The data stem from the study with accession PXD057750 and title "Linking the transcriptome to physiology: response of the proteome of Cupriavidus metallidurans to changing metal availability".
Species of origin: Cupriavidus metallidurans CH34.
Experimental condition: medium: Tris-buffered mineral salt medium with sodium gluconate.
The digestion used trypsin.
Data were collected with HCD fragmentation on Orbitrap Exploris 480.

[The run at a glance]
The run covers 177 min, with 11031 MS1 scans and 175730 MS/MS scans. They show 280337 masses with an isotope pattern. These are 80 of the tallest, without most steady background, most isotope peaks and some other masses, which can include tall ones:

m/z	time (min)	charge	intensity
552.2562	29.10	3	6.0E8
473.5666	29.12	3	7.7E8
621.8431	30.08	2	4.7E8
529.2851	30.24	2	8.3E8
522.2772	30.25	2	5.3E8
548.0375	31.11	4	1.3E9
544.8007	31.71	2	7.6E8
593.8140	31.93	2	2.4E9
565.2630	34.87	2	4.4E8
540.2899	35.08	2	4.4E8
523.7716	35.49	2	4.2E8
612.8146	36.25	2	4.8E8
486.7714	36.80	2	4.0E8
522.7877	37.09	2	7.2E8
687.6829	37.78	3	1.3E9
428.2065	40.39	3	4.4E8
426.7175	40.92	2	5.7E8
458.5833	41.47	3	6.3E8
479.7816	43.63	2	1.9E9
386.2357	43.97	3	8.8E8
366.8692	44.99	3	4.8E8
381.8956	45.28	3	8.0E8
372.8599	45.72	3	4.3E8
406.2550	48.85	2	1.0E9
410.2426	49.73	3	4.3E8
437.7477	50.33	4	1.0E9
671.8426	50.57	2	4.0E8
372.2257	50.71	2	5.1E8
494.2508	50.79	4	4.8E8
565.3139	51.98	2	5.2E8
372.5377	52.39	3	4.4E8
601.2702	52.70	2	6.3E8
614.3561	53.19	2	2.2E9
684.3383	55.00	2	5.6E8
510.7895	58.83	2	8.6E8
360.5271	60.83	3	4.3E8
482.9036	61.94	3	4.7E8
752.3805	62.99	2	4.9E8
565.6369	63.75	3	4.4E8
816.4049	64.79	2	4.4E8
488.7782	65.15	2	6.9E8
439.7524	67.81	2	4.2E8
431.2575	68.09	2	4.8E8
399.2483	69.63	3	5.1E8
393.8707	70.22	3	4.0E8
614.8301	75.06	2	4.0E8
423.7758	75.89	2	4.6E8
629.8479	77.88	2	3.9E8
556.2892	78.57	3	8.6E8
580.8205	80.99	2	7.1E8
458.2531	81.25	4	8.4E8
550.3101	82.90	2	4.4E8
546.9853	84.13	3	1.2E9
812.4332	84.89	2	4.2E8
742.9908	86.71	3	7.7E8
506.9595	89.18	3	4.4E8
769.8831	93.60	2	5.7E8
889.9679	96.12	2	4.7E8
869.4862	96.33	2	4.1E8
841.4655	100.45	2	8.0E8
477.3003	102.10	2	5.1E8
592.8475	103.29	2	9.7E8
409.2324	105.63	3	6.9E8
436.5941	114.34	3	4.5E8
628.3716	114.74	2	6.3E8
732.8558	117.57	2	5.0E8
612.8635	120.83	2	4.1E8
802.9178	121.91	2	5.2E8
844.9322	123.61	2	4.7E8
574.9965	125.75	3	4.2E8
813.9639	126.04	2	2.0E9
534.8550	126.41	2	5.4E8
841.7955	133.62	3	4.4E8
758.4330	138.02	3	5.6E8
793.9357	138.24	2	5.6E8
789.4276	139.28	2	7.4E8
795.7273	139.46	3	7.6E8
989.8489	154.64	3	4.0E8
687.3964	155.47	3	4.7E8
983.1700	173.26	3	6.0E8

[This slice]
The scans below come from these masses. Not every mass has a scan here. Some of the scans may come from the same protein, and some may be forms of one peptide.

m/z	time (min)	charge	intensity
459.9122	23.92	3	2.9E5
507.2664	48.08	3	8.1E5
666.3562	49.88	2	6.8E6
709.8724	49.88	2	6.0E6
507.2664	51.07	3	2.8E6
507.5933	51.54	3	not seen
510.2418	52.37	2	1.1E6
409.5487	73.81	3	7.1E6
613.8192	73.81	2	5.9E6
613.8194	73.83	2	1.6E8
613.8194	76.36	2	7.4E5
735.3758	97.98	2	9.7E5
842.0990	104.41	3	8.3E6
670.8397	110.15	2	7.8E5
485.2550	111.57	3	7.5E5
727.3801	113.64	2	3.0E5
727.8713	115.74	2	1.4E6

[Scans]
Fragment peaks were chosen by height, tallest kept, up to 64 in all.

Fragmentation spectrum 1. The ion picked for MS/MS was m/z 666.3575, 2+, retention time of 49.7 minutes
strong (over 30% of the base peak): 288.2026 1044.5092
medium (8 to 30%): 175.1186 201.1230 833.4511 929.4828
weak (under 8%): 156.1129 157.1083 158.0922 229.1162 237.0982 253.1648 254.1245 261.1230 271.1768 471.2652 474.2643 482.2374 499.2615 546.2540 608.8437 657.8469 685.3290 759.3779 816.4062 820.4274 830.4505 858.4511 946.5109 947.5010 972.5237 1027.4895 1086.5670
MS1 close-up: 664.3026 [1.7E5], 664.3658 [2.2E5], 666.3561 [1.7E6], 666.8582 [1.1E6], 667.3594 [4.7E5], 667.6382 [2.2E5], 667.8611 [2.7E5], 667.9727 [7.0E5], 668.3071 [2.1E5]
Peptide matches:
1. DLNRPYVADIR (0.99)
Source protein: Lipoprotein (Rmet_4988, Q1LDC6)
Fragment matches: 288.2026 (y2); 1044.5092 (b9); 175.1186 (y1); 833.4511 (y7); 929.4828 (b8); 201.1230 (a2); 972.5237 (y8-NH3); 608.8437 (y10²⁺); 499.2615 (b4); 271.1768 (y2-NH3); 158.0922 (y1-NH3); 229.1162 (b2); 546.2540 (internal PYVAD); 1027.4895 (b9-NH3); 858.4511 (b7); 471.2652 (a4); 1086.5670 (y9-NH3); 830.4505 (a7); 759.3779 (b6); 261.1230 (internal PY); 657.8469 (precursor-NH3²⁺); 482.2374 (b4-NH3); 474.2643 (y4); 157.1083 (y1-H2O)

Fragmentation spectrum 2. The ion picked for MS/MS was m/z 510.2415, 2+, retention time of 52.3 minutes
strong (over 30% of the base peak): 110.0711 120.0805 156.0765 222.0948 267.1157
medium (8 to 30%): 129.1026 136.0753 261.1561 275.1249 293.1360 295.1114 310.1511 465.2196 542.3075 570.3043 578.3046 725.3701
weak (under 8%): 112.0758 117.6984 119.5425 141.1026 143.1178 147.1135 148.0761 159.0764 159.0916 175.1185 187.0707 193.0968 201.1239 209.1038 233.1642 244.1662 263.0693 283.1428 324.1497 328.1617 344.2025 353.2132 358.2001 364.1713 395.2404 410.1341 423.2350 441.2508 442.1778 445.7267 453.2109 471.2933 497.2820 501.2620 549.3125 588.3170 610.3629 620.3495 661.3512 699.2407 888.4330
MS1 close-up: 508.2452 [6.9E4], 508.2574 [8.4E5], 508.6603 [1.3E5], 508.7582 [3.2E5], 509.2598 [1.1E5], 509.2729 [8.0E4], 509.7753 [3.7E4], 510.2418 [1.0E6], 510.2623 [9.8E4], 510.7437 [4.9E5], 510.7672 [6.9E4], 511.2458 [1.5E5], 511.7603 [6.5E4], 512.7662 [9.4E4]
Peptide matches: unassigned

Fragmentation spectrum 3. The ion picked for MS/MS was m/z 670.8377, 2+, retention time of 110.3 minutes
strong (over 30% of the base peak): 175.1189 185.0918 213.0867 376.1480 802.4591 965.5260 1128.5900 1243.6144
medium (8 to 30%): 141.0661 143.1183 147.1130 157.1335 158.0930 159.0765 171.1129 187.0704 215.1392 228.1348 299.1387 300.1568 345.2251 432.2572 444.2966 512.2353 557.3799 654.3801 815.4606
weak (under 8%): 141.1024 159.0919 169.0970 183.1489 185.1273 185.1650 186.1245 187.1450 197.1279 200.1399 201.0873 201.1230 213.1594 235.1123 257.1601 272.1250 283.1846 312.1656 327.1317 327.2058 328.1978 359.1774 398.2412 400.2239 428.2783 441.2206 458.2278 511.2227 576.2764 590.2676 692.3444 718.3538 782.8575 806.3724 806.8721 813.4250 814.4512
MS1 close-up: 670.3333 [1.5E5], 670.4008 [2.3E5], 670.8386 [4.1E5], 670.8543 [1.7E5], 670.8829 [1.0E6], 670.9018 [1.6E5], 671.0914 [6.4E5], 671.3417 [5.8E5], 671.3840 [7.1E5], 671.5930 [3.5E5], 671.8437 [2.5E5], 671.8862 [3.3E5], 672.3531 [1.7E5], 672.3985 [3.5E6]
Peptide matches:
1. PDYYMNLVAVR (0.99)
Source protein: Lipoprotein (Rmet_4988, Q1LDC6)
Fragment matches: 213.0867 (b2); 175.1189 (y1); 802.4591 (y7); 965.5260 (y8); 185.0918 (a2); 1243.6144 (y10); 376.1480 (b3); 1128.5900 (y9); 345.2251 (y3); 444.2966 (y4); 557.3799 (y5); 143.1183 (internal VA-CO); 299.1387 (internal YY-CO); 158.0930 (y1-NH3); 228.1348 (internal NL); 171.1129 (internal VA); 185.1650 (internal LV-CO); 398.2412 (internal NLVA); 200.1399 (internal NL-CO); 327.1317 (internal YY); 328.1978 (y3-NH3); 257.1601 (y2-NH3); 213.1594 (internal LV); 327.2058 (internal NLV); 359.1774 (internal MNL)

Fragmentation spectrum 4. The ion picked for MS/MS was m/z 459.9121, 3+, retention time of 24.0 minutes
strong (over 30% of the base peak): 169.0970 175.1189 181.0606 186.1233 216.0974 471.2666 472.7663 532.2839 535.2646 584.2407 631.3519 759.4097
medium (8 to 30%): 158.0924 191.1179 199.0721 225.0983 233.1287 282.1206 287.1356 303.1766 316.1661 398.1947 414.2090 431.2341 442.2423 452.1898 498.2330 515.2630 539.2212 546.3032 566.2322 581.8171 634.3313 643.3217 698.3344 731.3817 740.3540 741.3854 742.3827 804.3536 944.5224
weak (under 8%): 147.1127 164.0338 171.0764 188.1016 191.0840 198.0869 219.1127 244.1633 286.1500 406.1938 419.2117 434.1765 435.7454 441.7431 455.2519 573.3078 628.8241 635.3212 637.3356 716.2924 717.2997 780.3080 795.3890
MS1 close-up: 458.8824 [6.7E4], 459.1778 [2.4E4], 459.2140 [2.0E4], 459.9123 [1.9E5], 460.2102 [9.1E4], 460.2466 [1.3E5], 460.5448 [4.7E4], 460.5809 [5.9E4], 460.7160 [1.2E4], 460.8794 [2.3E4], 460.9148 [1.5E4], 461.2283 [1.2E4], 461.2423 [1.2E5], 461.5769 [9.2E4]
Peptide matches:
1. SQAFK[Carbamidomethyl]QVTQQR (0.90)
Source protein: Lipoprotein (Rmet_4988, Q1LDC6)
Fragment matches: 532.2839 (y4); 759.4097 (y6); 631.3519 (y5); 216.0974 (b2); 175.1189 (y1); 472.7663 (y7²⁺); 431.2341 (y3); 944.5224 (y7); 742.3827 (y6-NH3); 581.8171 (y9²⁺); 191.1179 (internal AF-CO); 303.1766 (y2); 199.0721 (b2-NH3); 287.1356 (b3); 158.0924 (y1-NH3); 414.2090 (y3-NH3); 546.3032 (y8²⁺); 637.3356 (y10-NH3²⁺); 198.0869 (b2-H2O); 286.1500 (y2-NH3); 188.1016 (a2); 573.3078 (y9-NH3²⁺); 219.1127 (internal AF)

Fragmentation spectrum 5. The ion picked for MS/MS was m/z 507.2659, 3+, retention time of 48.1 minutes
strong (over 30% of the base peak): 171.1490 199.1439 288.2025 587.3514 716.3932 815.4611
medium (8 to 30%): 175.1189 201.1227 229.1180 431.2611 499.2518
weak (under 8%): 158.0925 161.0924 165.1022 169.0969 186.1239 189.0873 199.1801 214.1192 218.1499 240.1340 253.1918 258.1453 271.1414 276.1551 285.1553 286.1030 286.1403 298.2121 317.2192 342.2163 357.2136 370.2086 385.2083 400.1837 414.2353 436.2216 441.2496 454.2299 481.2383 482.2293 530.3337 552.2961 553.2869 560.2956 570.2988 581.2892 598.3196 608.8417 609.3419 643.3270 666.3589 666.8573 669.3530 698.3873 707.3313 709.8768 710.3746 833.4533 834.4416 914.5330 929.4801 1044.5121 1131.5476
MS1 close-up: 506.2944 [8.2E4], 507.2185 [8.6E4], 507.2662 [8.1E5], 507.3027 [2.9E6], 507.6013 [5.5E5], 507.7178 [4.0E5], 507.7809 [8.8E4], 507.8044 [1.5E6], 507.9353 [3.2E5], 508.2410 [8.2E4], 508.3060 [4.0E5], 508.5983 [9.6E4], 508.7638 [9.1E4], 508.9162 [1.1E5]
Relative to scan 1, the neutral mass is about 188.08 Da heavier. Recurring here: scan 1's y1, y2, y7 and y10²⁺.
Peptide matches:
1. TSDLNRPYVADIR (0.90)
Source protein: Lipoprotein (Rmet_4988, Q1LDC6)
Fragment matches: 288.2025 (y2); 175.1189 (y1); 161.0924 (a2); 833.4533 (y7); 609.3419 (y10²⁺ isotope); 608.8417 (y10²⁺); 552.2961 (y9²⁺); 189.0873 (b2); 710.3746 (y12²⁺ isotope); 709.8768 (y12²⁺); 666.8573 (y11²⁺ isotope); 158.0925 (y1-NH3); 666.3589 (y11²⁺); 286.1030 (b3-H2O)
Probably co-isolated: VVVEGVNVAK/2 at m/z 507.30, with 199.1439 (b2); 218.1499 (y2); 298.2121 (b3); 317.2192 (y3); 431.2611 (y4); 530.3337 (y5); 587.3514 (y6); 716.3932 (y7); 815.4611 (y8); 914.5330 (y9)

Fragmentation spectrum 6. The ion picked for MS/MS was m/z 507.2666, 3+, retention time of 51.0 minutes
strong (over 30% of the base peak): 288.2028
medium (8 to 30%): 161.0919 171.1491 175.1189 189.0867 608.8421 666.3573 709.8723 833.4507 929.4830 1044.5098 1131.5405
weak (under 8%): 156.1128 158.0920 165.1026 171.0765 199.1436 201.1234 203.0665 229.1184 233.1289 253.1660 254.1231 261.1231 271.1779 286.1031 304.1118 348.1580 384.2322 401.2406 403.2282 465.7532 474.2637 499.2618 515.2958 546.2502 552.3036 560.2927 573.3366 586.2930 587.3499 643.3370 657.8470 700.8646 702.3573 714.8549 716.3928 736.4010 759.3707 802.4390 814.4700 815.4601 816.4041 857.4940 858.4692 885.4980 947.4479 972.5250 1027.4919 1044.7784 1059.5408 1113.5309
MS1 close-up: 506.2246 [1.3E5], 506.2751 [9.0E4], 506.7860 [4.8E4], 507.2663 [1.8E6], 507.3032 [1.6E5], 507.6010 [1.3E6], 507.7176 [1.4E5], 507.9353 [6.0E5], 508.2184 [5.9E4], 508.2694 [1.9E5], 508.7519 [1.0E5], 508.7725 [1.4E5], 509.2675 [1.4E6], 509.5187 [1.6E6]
Same precursor as scan 5, but 3 min later. Recurring here: scan 5's b2, y1, y2, y7, y9²⁺, y10²⁺, y11²⁺ and y12²⁺.
Peptide matches:
1. TSDLNRPYVADIR (0.99)
Source protein: Lipoprotein (Rmet_4988, Q1LDC6)
Fragment matches: 288.2028 (y2); 161.0919 (a2); 175.1189 (y1); 709.8723 (y12²⁺); 666.3573 (y11²⁺); 608.8421 (y10²⁺); 833.4507 (y7); 189.0867 (b2); 201.1234 (internal DL-CO); 171.0765 (b2-H2O); 304.1118 (b3); 552.3036 (y9²⁺); 271.1779 (y2-NH3); 286.1031 (b3-H2O); 499.2618 (internal DLNR); 474.2637 (y4); 158.0920 (y1-NH3); 233.1289 (internal PY-CO); 972.5250 (y8-NH3); 573.3366 (y5); 403.2282 (y3); 384.2322 (internal LNR); 700.8646 (y12-H2O²⁺); 947.4479 (b8); 229.1184 (internal DL); 261.1231 (internal PY); 203.0665 (internal SD); 657.8470 (y11-NH3²⁺); 736.4010 (y6)

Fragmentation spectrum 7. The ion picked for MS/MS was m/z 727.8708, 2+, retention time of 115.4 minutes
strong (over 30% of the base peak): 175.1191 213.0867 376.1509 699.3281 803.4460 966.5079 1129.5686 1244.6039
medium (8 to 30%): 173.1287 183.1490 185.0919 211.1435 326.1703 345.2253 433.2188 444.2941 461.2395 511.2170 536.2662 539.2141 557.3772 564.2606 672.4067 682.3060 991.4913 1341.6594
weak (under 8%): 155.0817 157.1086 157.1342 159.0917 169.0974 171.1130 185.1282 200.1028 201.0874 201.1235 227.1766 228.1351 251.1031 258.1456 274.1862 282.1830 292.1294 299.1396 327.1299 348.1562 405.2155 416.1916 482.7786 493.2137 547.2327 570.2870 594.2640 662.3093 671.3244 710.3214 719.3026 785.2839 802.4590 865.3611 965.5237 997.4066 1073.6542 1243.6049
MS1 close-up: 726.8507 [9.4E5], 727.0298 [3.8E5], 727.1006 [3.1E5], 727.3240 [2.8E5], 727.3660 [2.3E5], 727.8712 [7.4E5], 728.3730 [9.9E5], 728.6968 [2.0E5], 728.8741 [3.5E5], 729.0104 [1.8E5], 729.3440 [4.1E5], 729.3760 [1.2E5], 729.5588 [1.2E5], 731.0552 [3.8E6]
Compared with scan 3, the neutral mass is about 114.07 Da heavier. Recurring here: scan 3's y1, y3, y4 and y5.
Peptide matches:
1. IPDYYMN[Deamidated]LVAVR (0.99)
Source protein: Lipoprotein (Rmet_4988, Q1LDC6)
Fragment matches: 213.0867 (internal PD); 966.5079 (y8); 1244.6039 (y10); 803.4460 (y7); 1129.5686 (y9); 175.1191 (y1); 376.1509 (internal PDY); 557.3772 (y5); 672.4067 (y6); 185.0919 (internal PD-CO); 1341.6594 (y11); 183.1490 (a2); 539.2141 (internal PDYY); 345.2253 (y3); 211.1435 (b2); 326.1703 (b3); 444.2941 (y4); 171.1130 (internal VA); 671.3244 (y11²⁺); 274.1862 (y2); 785.2839 (internal PDYYMN[Deamidated]); 157.1086 (y1-H2O)

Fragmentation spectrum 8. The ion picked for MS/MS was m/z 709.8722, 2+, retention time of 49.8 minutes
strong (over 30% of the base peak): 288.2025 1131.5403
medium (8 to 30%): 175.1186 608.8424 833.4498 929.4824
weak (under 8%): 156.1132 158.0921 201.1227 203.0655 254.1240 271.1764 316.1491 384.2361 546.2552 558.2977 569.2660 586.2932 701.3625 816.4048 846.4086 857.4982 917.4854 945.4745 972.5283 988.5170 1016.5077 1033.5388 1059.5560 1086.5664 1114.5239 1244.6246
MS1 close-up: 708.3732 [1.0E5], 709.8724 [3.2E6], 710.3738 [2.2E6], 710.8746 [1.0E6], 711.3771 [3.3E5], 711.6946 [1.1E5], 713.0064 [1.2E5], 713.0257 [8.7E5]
Relative to scan 1, the neutral mass is about 87.03 Da heavier. The two peak together, so the shorter may have broken off the longer in the ion source. Shared peaks include that scan's y1, y2, y7 and y10²⁺. Moved by the same mass: scan 1's b2 to 316.1491 (b3 here), b4 to 586.2932 (b5 here), b6 to 846.4086 (b7 here), b7 to 945.4745 (b8 here), b8 to 1016.5077 (b9 here).
Peptide matches:
1. SDLNRPYVADIR (0.99)
Source protein: Lipoprotein (Rmet_4988, Q1LDC6)
Fragment matches: 288.2025 (y2); 1131.5403 (b10); 175.1186 (y1); 833.4498 (y7); 608.8424 (y10²⁺); 586.2932 (b5); 271.1764 (y2-NH3); 158.0921 (y1-NH3); 546.2552 (internal PYVAD); 1086.5664 (y9-NH3); 203.0655 (b2); 945.4745 (b8); 701.3625 (precursor-NH3²⁺); 558.2977 (a5); 917.4854 (a8); 569.2660 (b5-NH3); 1114.5239 (b10-NH3); 316.1491 (b3); 972.5283 (y8-NH3); 1016.5077 (b9); 988.5170 (a9); 384.2361 (internal LNR); 1244.6246 (b11); 846.4086 (b7)

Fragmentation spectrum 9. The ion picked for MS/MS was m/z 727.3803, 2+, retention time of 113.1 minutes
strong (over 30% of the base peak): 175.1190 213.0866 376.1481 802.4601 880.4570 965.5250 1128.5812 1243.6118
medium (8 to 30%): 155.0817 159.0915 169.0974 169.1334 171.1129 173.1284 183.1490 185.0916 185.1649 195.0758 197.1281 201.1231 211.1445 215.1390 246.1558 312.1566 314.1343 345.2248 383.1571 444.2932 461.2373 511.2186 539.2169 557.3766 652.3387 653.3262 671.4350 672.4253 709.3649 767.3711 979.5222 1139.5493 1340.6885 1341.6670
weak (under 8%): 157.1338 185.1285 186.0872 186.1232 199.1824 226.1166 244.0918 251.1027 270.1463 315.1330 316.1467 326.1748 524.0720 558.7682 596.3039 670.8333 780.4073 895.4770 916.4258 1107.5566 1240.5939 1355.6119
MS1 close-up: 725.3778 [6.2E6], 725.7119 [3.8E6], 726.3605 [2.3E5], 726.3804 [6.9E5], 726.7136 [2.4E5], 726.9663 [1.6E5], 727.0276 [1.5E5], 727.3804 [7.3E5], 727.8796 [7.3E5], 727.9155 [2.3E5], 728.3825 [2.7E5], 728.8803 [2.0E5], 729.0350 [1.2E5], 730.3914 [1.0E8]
Against scan 7, this peptide measures about 0.98 Da lighter. Shared peaks include that scan's b2, b3, y1, y3, y4 and y5. Shifted by that mass, divided by the ion's charge: scan 7's y7 to 802.4601, y8 to 965.5250, y9 to 1128.5812, y10 to 1243.6118, y11²⁺ to 670.8333.
Peptide matches:
1. IPDYYMNLVAVR (0.99)
Source protein: Lipoprotein (Rmet_4988, Q1LDC6)
Fragment matches: 1243.6118 (y10); 802.4601 (y7); 965.5250 (y8); 175.1190 (y1); 1128.5812 (y9); 376.1481 (internal PDY); 183.1490 (a2); 345.2248 (y3); 557.3766 (y5); 444.2932 (y4); 539.2169 (internal PDYY); 211.1445 (b2); 326.1748 (b3); 670.8333 (y11²⁺)

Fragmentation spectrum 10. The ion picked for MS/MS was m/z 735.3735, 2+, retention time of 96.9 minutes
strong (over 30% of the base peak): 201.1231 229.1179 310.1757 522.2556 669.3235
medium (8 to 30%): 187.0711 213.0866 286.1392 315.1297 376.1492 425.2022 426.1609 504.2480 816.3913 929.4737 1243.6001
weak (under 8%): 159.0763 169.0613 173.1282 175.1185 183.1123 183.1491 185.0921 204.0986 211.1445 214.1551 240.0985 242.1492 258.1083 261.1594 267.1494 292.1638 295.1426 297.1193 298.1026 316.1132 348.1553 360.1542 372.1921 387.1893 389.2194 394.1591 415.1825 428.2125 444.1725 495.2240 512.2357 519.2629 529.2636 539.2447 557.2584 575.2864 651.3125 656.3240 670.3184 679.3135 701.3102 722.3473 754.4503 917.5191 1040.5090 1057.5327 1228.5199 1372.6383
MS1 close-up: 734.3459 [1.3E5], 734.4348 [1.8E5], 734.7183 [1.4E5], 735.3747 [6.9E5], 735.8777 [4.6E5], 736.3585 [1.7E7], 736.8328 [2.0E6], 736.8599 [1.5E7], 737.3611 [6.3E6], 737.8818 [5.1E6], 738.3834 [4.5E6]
Peptide matches:
1. IPDYYM[Oxidation]NLVAVR (0.60)
Source protein: Lipoprotein (Rmet_4988, Q1LDC6), if the peptide is right
Fragment matches: 670.3184 (y11-NH3²⁺); 211.1445 (b2); 175.1185 (y1); 917.5191 (y8-CH4SO); 183.1491 (a2)
Probably co-isolated: VEGEQLFFPDYK/2 at m/z 736.36, with 229.1179 (b2); 286.1392 (b3); 310.1757 (y2); 415.1825 (b4); 425.2022 (y3); 522.2556 (y4); 656.3240 (b6); 669.3235 (y5); 816.3913 (y6); 929.4737 (y7); 1057.5327 (y8); 1243.6001 (y10); 1372.6383 (y11)

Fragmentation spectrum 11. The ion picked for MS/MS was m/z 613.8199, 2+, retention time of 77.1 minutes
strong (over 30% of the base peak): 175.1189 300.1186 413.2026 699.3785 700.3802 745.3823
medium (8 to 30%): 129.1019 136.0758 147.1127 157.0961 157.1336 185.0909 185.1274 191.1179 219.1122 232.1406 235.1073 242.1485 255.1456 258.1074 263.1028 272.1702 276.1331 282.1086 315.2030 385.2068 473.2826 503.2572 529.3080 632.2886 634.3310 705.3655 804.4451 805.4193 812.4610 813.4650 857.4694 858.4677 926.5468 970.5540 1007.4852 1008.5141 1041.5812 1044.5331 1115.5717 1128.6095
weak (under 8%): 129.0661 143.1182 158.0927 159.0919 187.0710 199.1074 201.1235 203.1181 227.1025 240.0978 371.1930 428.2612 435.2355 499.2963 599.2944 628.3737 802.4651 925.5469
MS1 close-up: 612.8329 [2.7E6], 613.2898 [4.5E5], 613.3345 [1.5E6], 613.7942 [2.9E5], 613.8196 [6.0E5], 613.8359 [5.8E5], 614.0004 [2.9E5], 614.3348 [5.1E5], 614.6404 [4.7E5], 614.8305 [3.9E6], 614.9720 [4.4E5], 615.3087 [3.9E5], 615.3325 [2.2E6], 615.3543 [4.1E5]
Peptide matches:
1. FAGFVAPAYQR (0.99)
Source protein: Lipoprotein (Rmet_4988, Q1LDC6)
Fragment matches: 175.1189 (y1); 136.0758 (immonium Y); 705.3655 (y6); 634.3310 (y5); 1008.5141 (y9); 804.4451 (y7); 191.1179 (a2); 276.1331 (b3); 219.1122 (b2); 158.0927 (y1-NH3)

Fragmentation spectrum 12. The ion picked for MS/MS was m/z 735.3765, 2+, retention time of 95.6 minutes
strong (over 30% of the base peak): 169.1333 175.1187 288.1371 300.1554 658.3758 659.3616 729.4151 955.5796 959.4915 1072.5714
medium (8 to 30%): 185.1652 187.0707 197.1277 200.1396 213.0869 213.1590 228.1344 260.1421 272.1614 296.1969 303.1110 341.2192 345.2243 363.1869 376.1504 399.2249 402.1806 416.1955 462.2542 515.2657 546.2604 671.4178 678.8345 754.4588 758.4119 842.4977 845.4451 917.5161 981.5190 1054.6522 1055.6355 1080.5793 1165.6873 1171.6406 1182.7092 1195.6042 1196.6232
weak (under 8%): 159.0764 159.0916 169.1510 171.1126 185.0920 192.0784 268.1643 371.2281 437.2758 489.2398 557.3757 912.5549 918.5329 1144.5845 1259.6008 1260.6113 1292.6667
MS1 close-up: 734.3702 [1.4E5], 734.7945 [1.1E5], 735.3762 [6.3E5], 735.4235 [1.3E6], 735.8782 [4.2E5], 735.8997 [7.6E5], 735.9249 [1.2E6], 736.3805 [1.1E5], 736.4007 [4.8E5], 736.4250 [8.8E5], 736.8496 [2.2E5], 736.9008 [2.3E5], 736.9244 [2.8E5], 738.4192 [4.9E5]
Against scan 9, this peptide measures about 15.99 Da heavier. The peaks in common include that scan's y1, y3 and y5. Shifted by that mass, divided by the ion's charge: that scan's y8 to 981.5190, y9 to 1144.5845, y10 to 1259.6008, y11²⁺ to 678.8345.
Peptide matches:
1. IPDYYM[Oxidation]NLVAVR (0.90)
Source protein: Lipoprotein (Rmet_4988, Q1LDC6)
Fragment matches: 175.1187 (y1); 917.5161 (y8-CH4SO); 1195.6042 (y10-CH4SO); 754.4588 (y7-CH4SO); 981.5190 (y8); 678.8345 (y11²⁺); 1080.5793 (y9-CH4SO); 345.2243 (y3); 671.4178 (y6); 1292.6667 (y11-CH4SO); 489.2398 (b4); 557.3757 (y5); 1144.5845 (y9); 1260.6113 (y10 isotope); 1259.6008 (y10)
Probably co-isolated: GELVLNSVLGQADR/2 at m/z 735.90, with 187.0707 (b2); 300.1554 (b3); 399.2249 (b4); 546.2604 (y5); 758.4119 (y7); 845.4451 (y8); 959.4915 (y9); 1072.5714 (y10); 1171.6406 (y11)

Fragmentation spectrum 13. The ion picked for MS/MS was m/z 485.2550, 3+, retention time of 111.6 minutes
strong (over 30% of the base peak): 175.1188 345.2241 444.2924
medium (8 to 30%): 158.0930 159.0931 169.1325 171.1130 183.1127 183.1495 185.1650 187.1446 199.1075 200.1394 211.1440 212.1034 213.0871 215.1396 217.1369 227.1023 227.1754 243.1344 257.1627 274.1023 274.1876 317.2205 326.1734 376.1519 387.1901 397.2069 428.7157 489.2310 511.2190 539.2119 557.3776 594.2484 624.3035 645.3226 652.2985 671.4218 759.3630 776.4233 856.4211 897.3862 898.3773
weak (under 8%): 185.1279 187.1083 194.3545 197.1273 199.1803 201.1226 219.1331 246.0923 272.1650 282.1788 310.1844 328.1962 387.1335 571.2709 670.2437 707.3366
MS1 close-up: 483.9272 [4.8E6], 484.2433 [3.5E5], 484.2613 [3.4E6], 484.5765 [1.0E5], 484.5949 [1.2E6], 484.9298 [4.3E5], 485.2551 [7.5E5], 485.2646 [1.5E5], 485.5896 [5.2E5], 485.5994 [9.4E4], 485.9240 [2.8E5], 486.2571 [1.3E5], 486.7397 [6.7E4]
The same neutral mass as scan 9, at another charge, but 2 min earlier. The peaks in common include that scan's b2, b3, y1, y3, y4 and y5.
Peptide matches:
1. IPDYYMNLVAVR (0.99)
Source protein: Lipoprotein (Rmet_4988, Q1LDC6)
Fragment matches: 345.2241 (y3); 444.2924 (y4); 175.1188 (y1); 376.1519 (internal PDY); 652.2985 (b5); 539.2119 (internal PDYY); 213.0871 (internal PD); 171.1130 (internal VA); 183.1495 (a2); 671.4218 (y6); 557.3776 (y5); 274.1876 (y2); 624.3035 (a5); 158.0930 (y1-NH3); 326.1734 (b3); 897.3862 (b7); 211.1440 (b2); 257.1627 (y2-NH3); 489.2310 (b4); 328.1962 (y3-NH3); 246.0923 (internal MN)

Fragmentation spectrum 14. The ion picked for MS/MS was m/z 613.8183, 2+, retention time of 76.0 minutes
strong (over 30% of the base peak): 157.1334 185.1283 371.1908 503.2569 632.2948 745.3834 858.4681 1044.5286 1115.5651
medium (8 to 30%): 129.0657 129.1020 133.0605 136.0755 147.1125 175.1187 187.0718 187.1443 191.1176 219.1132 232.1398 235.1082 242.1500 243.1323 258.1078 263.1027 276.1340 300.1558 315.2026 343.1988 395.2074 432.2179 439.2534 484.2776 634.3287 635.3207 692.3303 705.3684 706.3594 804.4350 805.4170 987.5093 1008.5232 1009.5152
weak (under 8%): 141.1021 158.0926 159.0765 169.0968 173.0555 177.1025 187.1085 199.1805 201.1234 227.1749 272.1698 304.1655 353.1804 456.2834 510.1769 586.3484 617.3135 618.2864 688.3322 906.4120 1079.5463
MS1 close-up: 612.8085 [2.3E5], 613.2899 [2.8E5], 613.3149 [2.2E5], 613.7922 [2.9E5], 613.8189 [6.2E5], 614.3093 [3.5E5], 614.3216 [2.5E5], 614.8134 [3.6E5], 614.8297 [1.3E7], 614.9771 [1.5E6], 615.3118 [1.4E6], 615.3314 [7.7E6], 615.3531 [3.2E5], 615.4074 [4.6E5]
The same precursor as scan 11. The peaks in common include scan 11's b2, b3, y1, y5, y6, y7 and y9.
Peptide matches:
1. FAGFVAPAYQR (0.99)
Source protein: Lipoprotein (Rmet_4988, Q1LDC6)
Fragment matches: 175.1187 (y1); 705.3684 (y6); 634.3287 (y5); 276.1340 (b3); 136.0755 (immonium Y); 219.1132 (b2); 191.1176 (a2); 804.4350 (y7); 1008.5232 (y9); 158.0926 (y1-NH3); 688.3322 (y6-NH3)

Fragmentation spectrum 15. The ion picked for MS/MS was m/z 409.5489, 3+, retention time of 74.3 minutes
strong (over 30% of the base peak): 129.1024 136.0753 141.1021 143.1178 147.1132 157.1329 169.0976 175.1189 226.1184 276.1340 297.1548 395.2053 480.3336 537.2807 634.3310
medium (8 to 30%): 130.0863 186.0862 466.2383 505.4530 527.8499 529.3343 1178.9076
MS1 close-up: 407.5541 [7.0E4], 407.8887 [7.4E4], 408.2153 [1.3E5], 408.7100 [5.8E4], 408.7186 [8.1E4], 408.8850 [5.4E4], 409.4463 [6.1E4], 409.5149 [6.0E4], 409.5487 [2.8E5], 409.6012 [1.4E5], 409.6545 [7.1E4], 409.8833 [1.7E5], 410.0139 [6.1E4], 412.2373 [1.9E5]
The same neutral mass as scan 11, in a different charge state, but 3 min earlier. Recurring here: scan 11's b3, y1 and y5.
Peptide matches:
1. FAGFVAPAYQR (0.99)
Source protein: Lipoprotein (Rmet_4988, Q1LDC6)
Fragment matches: 634.3310 (y5); 136.0753 (immonium Y); 276.1340 (b3); 537.2807 (y4); 175.1189 (y1); 466.2383 (y3)

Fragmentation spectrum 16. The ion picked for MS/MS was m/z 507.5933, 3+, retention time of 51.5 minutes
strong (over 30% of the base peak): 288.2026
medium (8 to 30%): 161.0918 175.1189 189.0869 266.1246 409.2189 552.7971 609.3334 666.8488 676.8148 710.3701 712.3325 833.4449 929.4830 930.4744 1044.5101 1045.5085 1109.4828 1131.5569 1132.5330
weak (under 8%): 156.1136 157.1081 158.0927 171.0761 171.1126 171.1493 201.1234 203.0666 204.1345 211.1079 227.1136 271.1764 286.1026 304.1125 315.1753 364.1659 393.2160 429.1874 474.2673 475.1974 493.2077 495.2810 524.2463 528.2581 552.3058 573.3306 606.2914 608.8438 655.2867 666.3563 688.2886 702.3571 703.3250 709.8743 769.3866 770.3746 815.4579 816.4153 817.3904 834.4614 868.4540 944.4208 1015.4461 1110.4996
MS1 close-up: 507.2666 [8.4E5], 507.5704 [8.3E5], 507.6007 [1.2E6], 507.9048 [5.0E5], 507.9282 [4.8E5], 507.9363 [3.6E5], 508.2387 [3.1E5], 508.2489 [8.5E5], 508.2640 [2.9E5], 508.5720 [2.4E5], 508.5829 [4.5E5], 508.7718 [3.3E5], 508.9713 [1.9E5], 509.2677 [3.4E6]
Against scan 6, this peptide measures about 0.98 Da heavier. Recurring here: scan 6's b2, b3, y1, y2, y4, y5 and y7. Moved by the same mass, divided by the ion's charge: that scan's y9²⁺ to 552.7971, y10²⁺ to 609.3334, y11²⁺ to 666.8488, y12²⁺ to 710.3701.
Peptide matches:
1. TSDLN[Deamidated]RPYVADIR (0.98)
Source protein: Lipoprotein (Rmet_4988, Q1LDC6)
Fragment matches: 288.2026 (y2); 161.0918 (a2); 175.1189 (y1); 666.8488 (y11²⁺); 833.4449 (y7); 710.3701 (y12²⁺); 189.0869 (b2); 609.3334 (y10²⁺); 552.7971 (y9²⁺); 171.0761 (b2-H2O); 271.1764 (y2-NH3); 286.1026 (b3-H2O); 158.0927 (y1-NH3); 171.1126 (internal VA); 816.4153 (y7-NH3); 304.1125 (b3); 573.3306 (y5); 495.2810 (y8²⁺); 157.1081 (y1-H2O); 474.2673 (y4); 203.0666 (internal SD)

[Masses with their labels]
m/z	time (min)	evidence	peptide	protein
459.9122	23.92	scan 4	SQAFK[Carbamidomethyl]QVTQQR	Lipoprotein (Q1LDC6)
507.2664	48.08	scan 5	TSDLNRPYVADIR	Lipoprotein (Q1LDC6)
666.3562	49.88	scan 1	DLNRPYVADIR	Lipoprotein (Q1LDC6)
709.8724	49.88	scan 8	SDLNRPYVADIR	Lipoprotein (Q1LDC6)
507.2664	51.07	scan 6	TSDLNRPYVADIR	Lipoprotein (Q1LDC6)
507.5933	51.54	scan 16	TSDLN[Deamidated]RPYVADIR	Lipoprotein (Q1LDC6)
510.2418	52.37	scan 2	no label	-
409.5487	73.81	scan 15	FAGFVAPAYQR	Lipoprotein (Q1LDC6)
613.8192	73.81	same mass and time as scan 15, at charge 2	FAGFVAPAYQR	Lipoprotein (Q1LDC6)
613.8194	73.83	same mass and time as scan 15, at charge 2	FAGFVAPAYQR	Lipoprotein (Q1LDC6)
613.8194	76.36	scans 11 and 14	FAGFVAPAYQR	Lipoprotein (Q1LDC6)
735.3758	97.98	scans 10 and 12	IPDYYM[Oxidation]NLVAVR	Lipoprotein (Q1LDC6)
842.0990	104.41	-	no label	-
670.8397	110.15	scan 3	PDYYMNLVAVR	Lipoprotein (Q1LDC6)
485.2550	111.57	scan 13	IPDYYMNLVAVR	Lipoprotein (Q1LDC6)
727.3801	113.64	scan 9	IPDYYMNLVAVR	Lipoprotein (Q1LDC6)
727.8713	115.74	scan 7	IPDYYMN[Deamidated]LVAVR	Lipoprotein (Q1LDC6)

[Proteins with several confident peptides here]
- Scans 1, 3, 4, 5, 6, 7, 8, 9, 11, 12, 13, 14, 15 and 16: 7 peptides of Lipoprotein (Rmet_4988, Q1LDC6). These scans cover residues 220-244 and 249-270 of its 270 residues. Scan 10 may belong here too.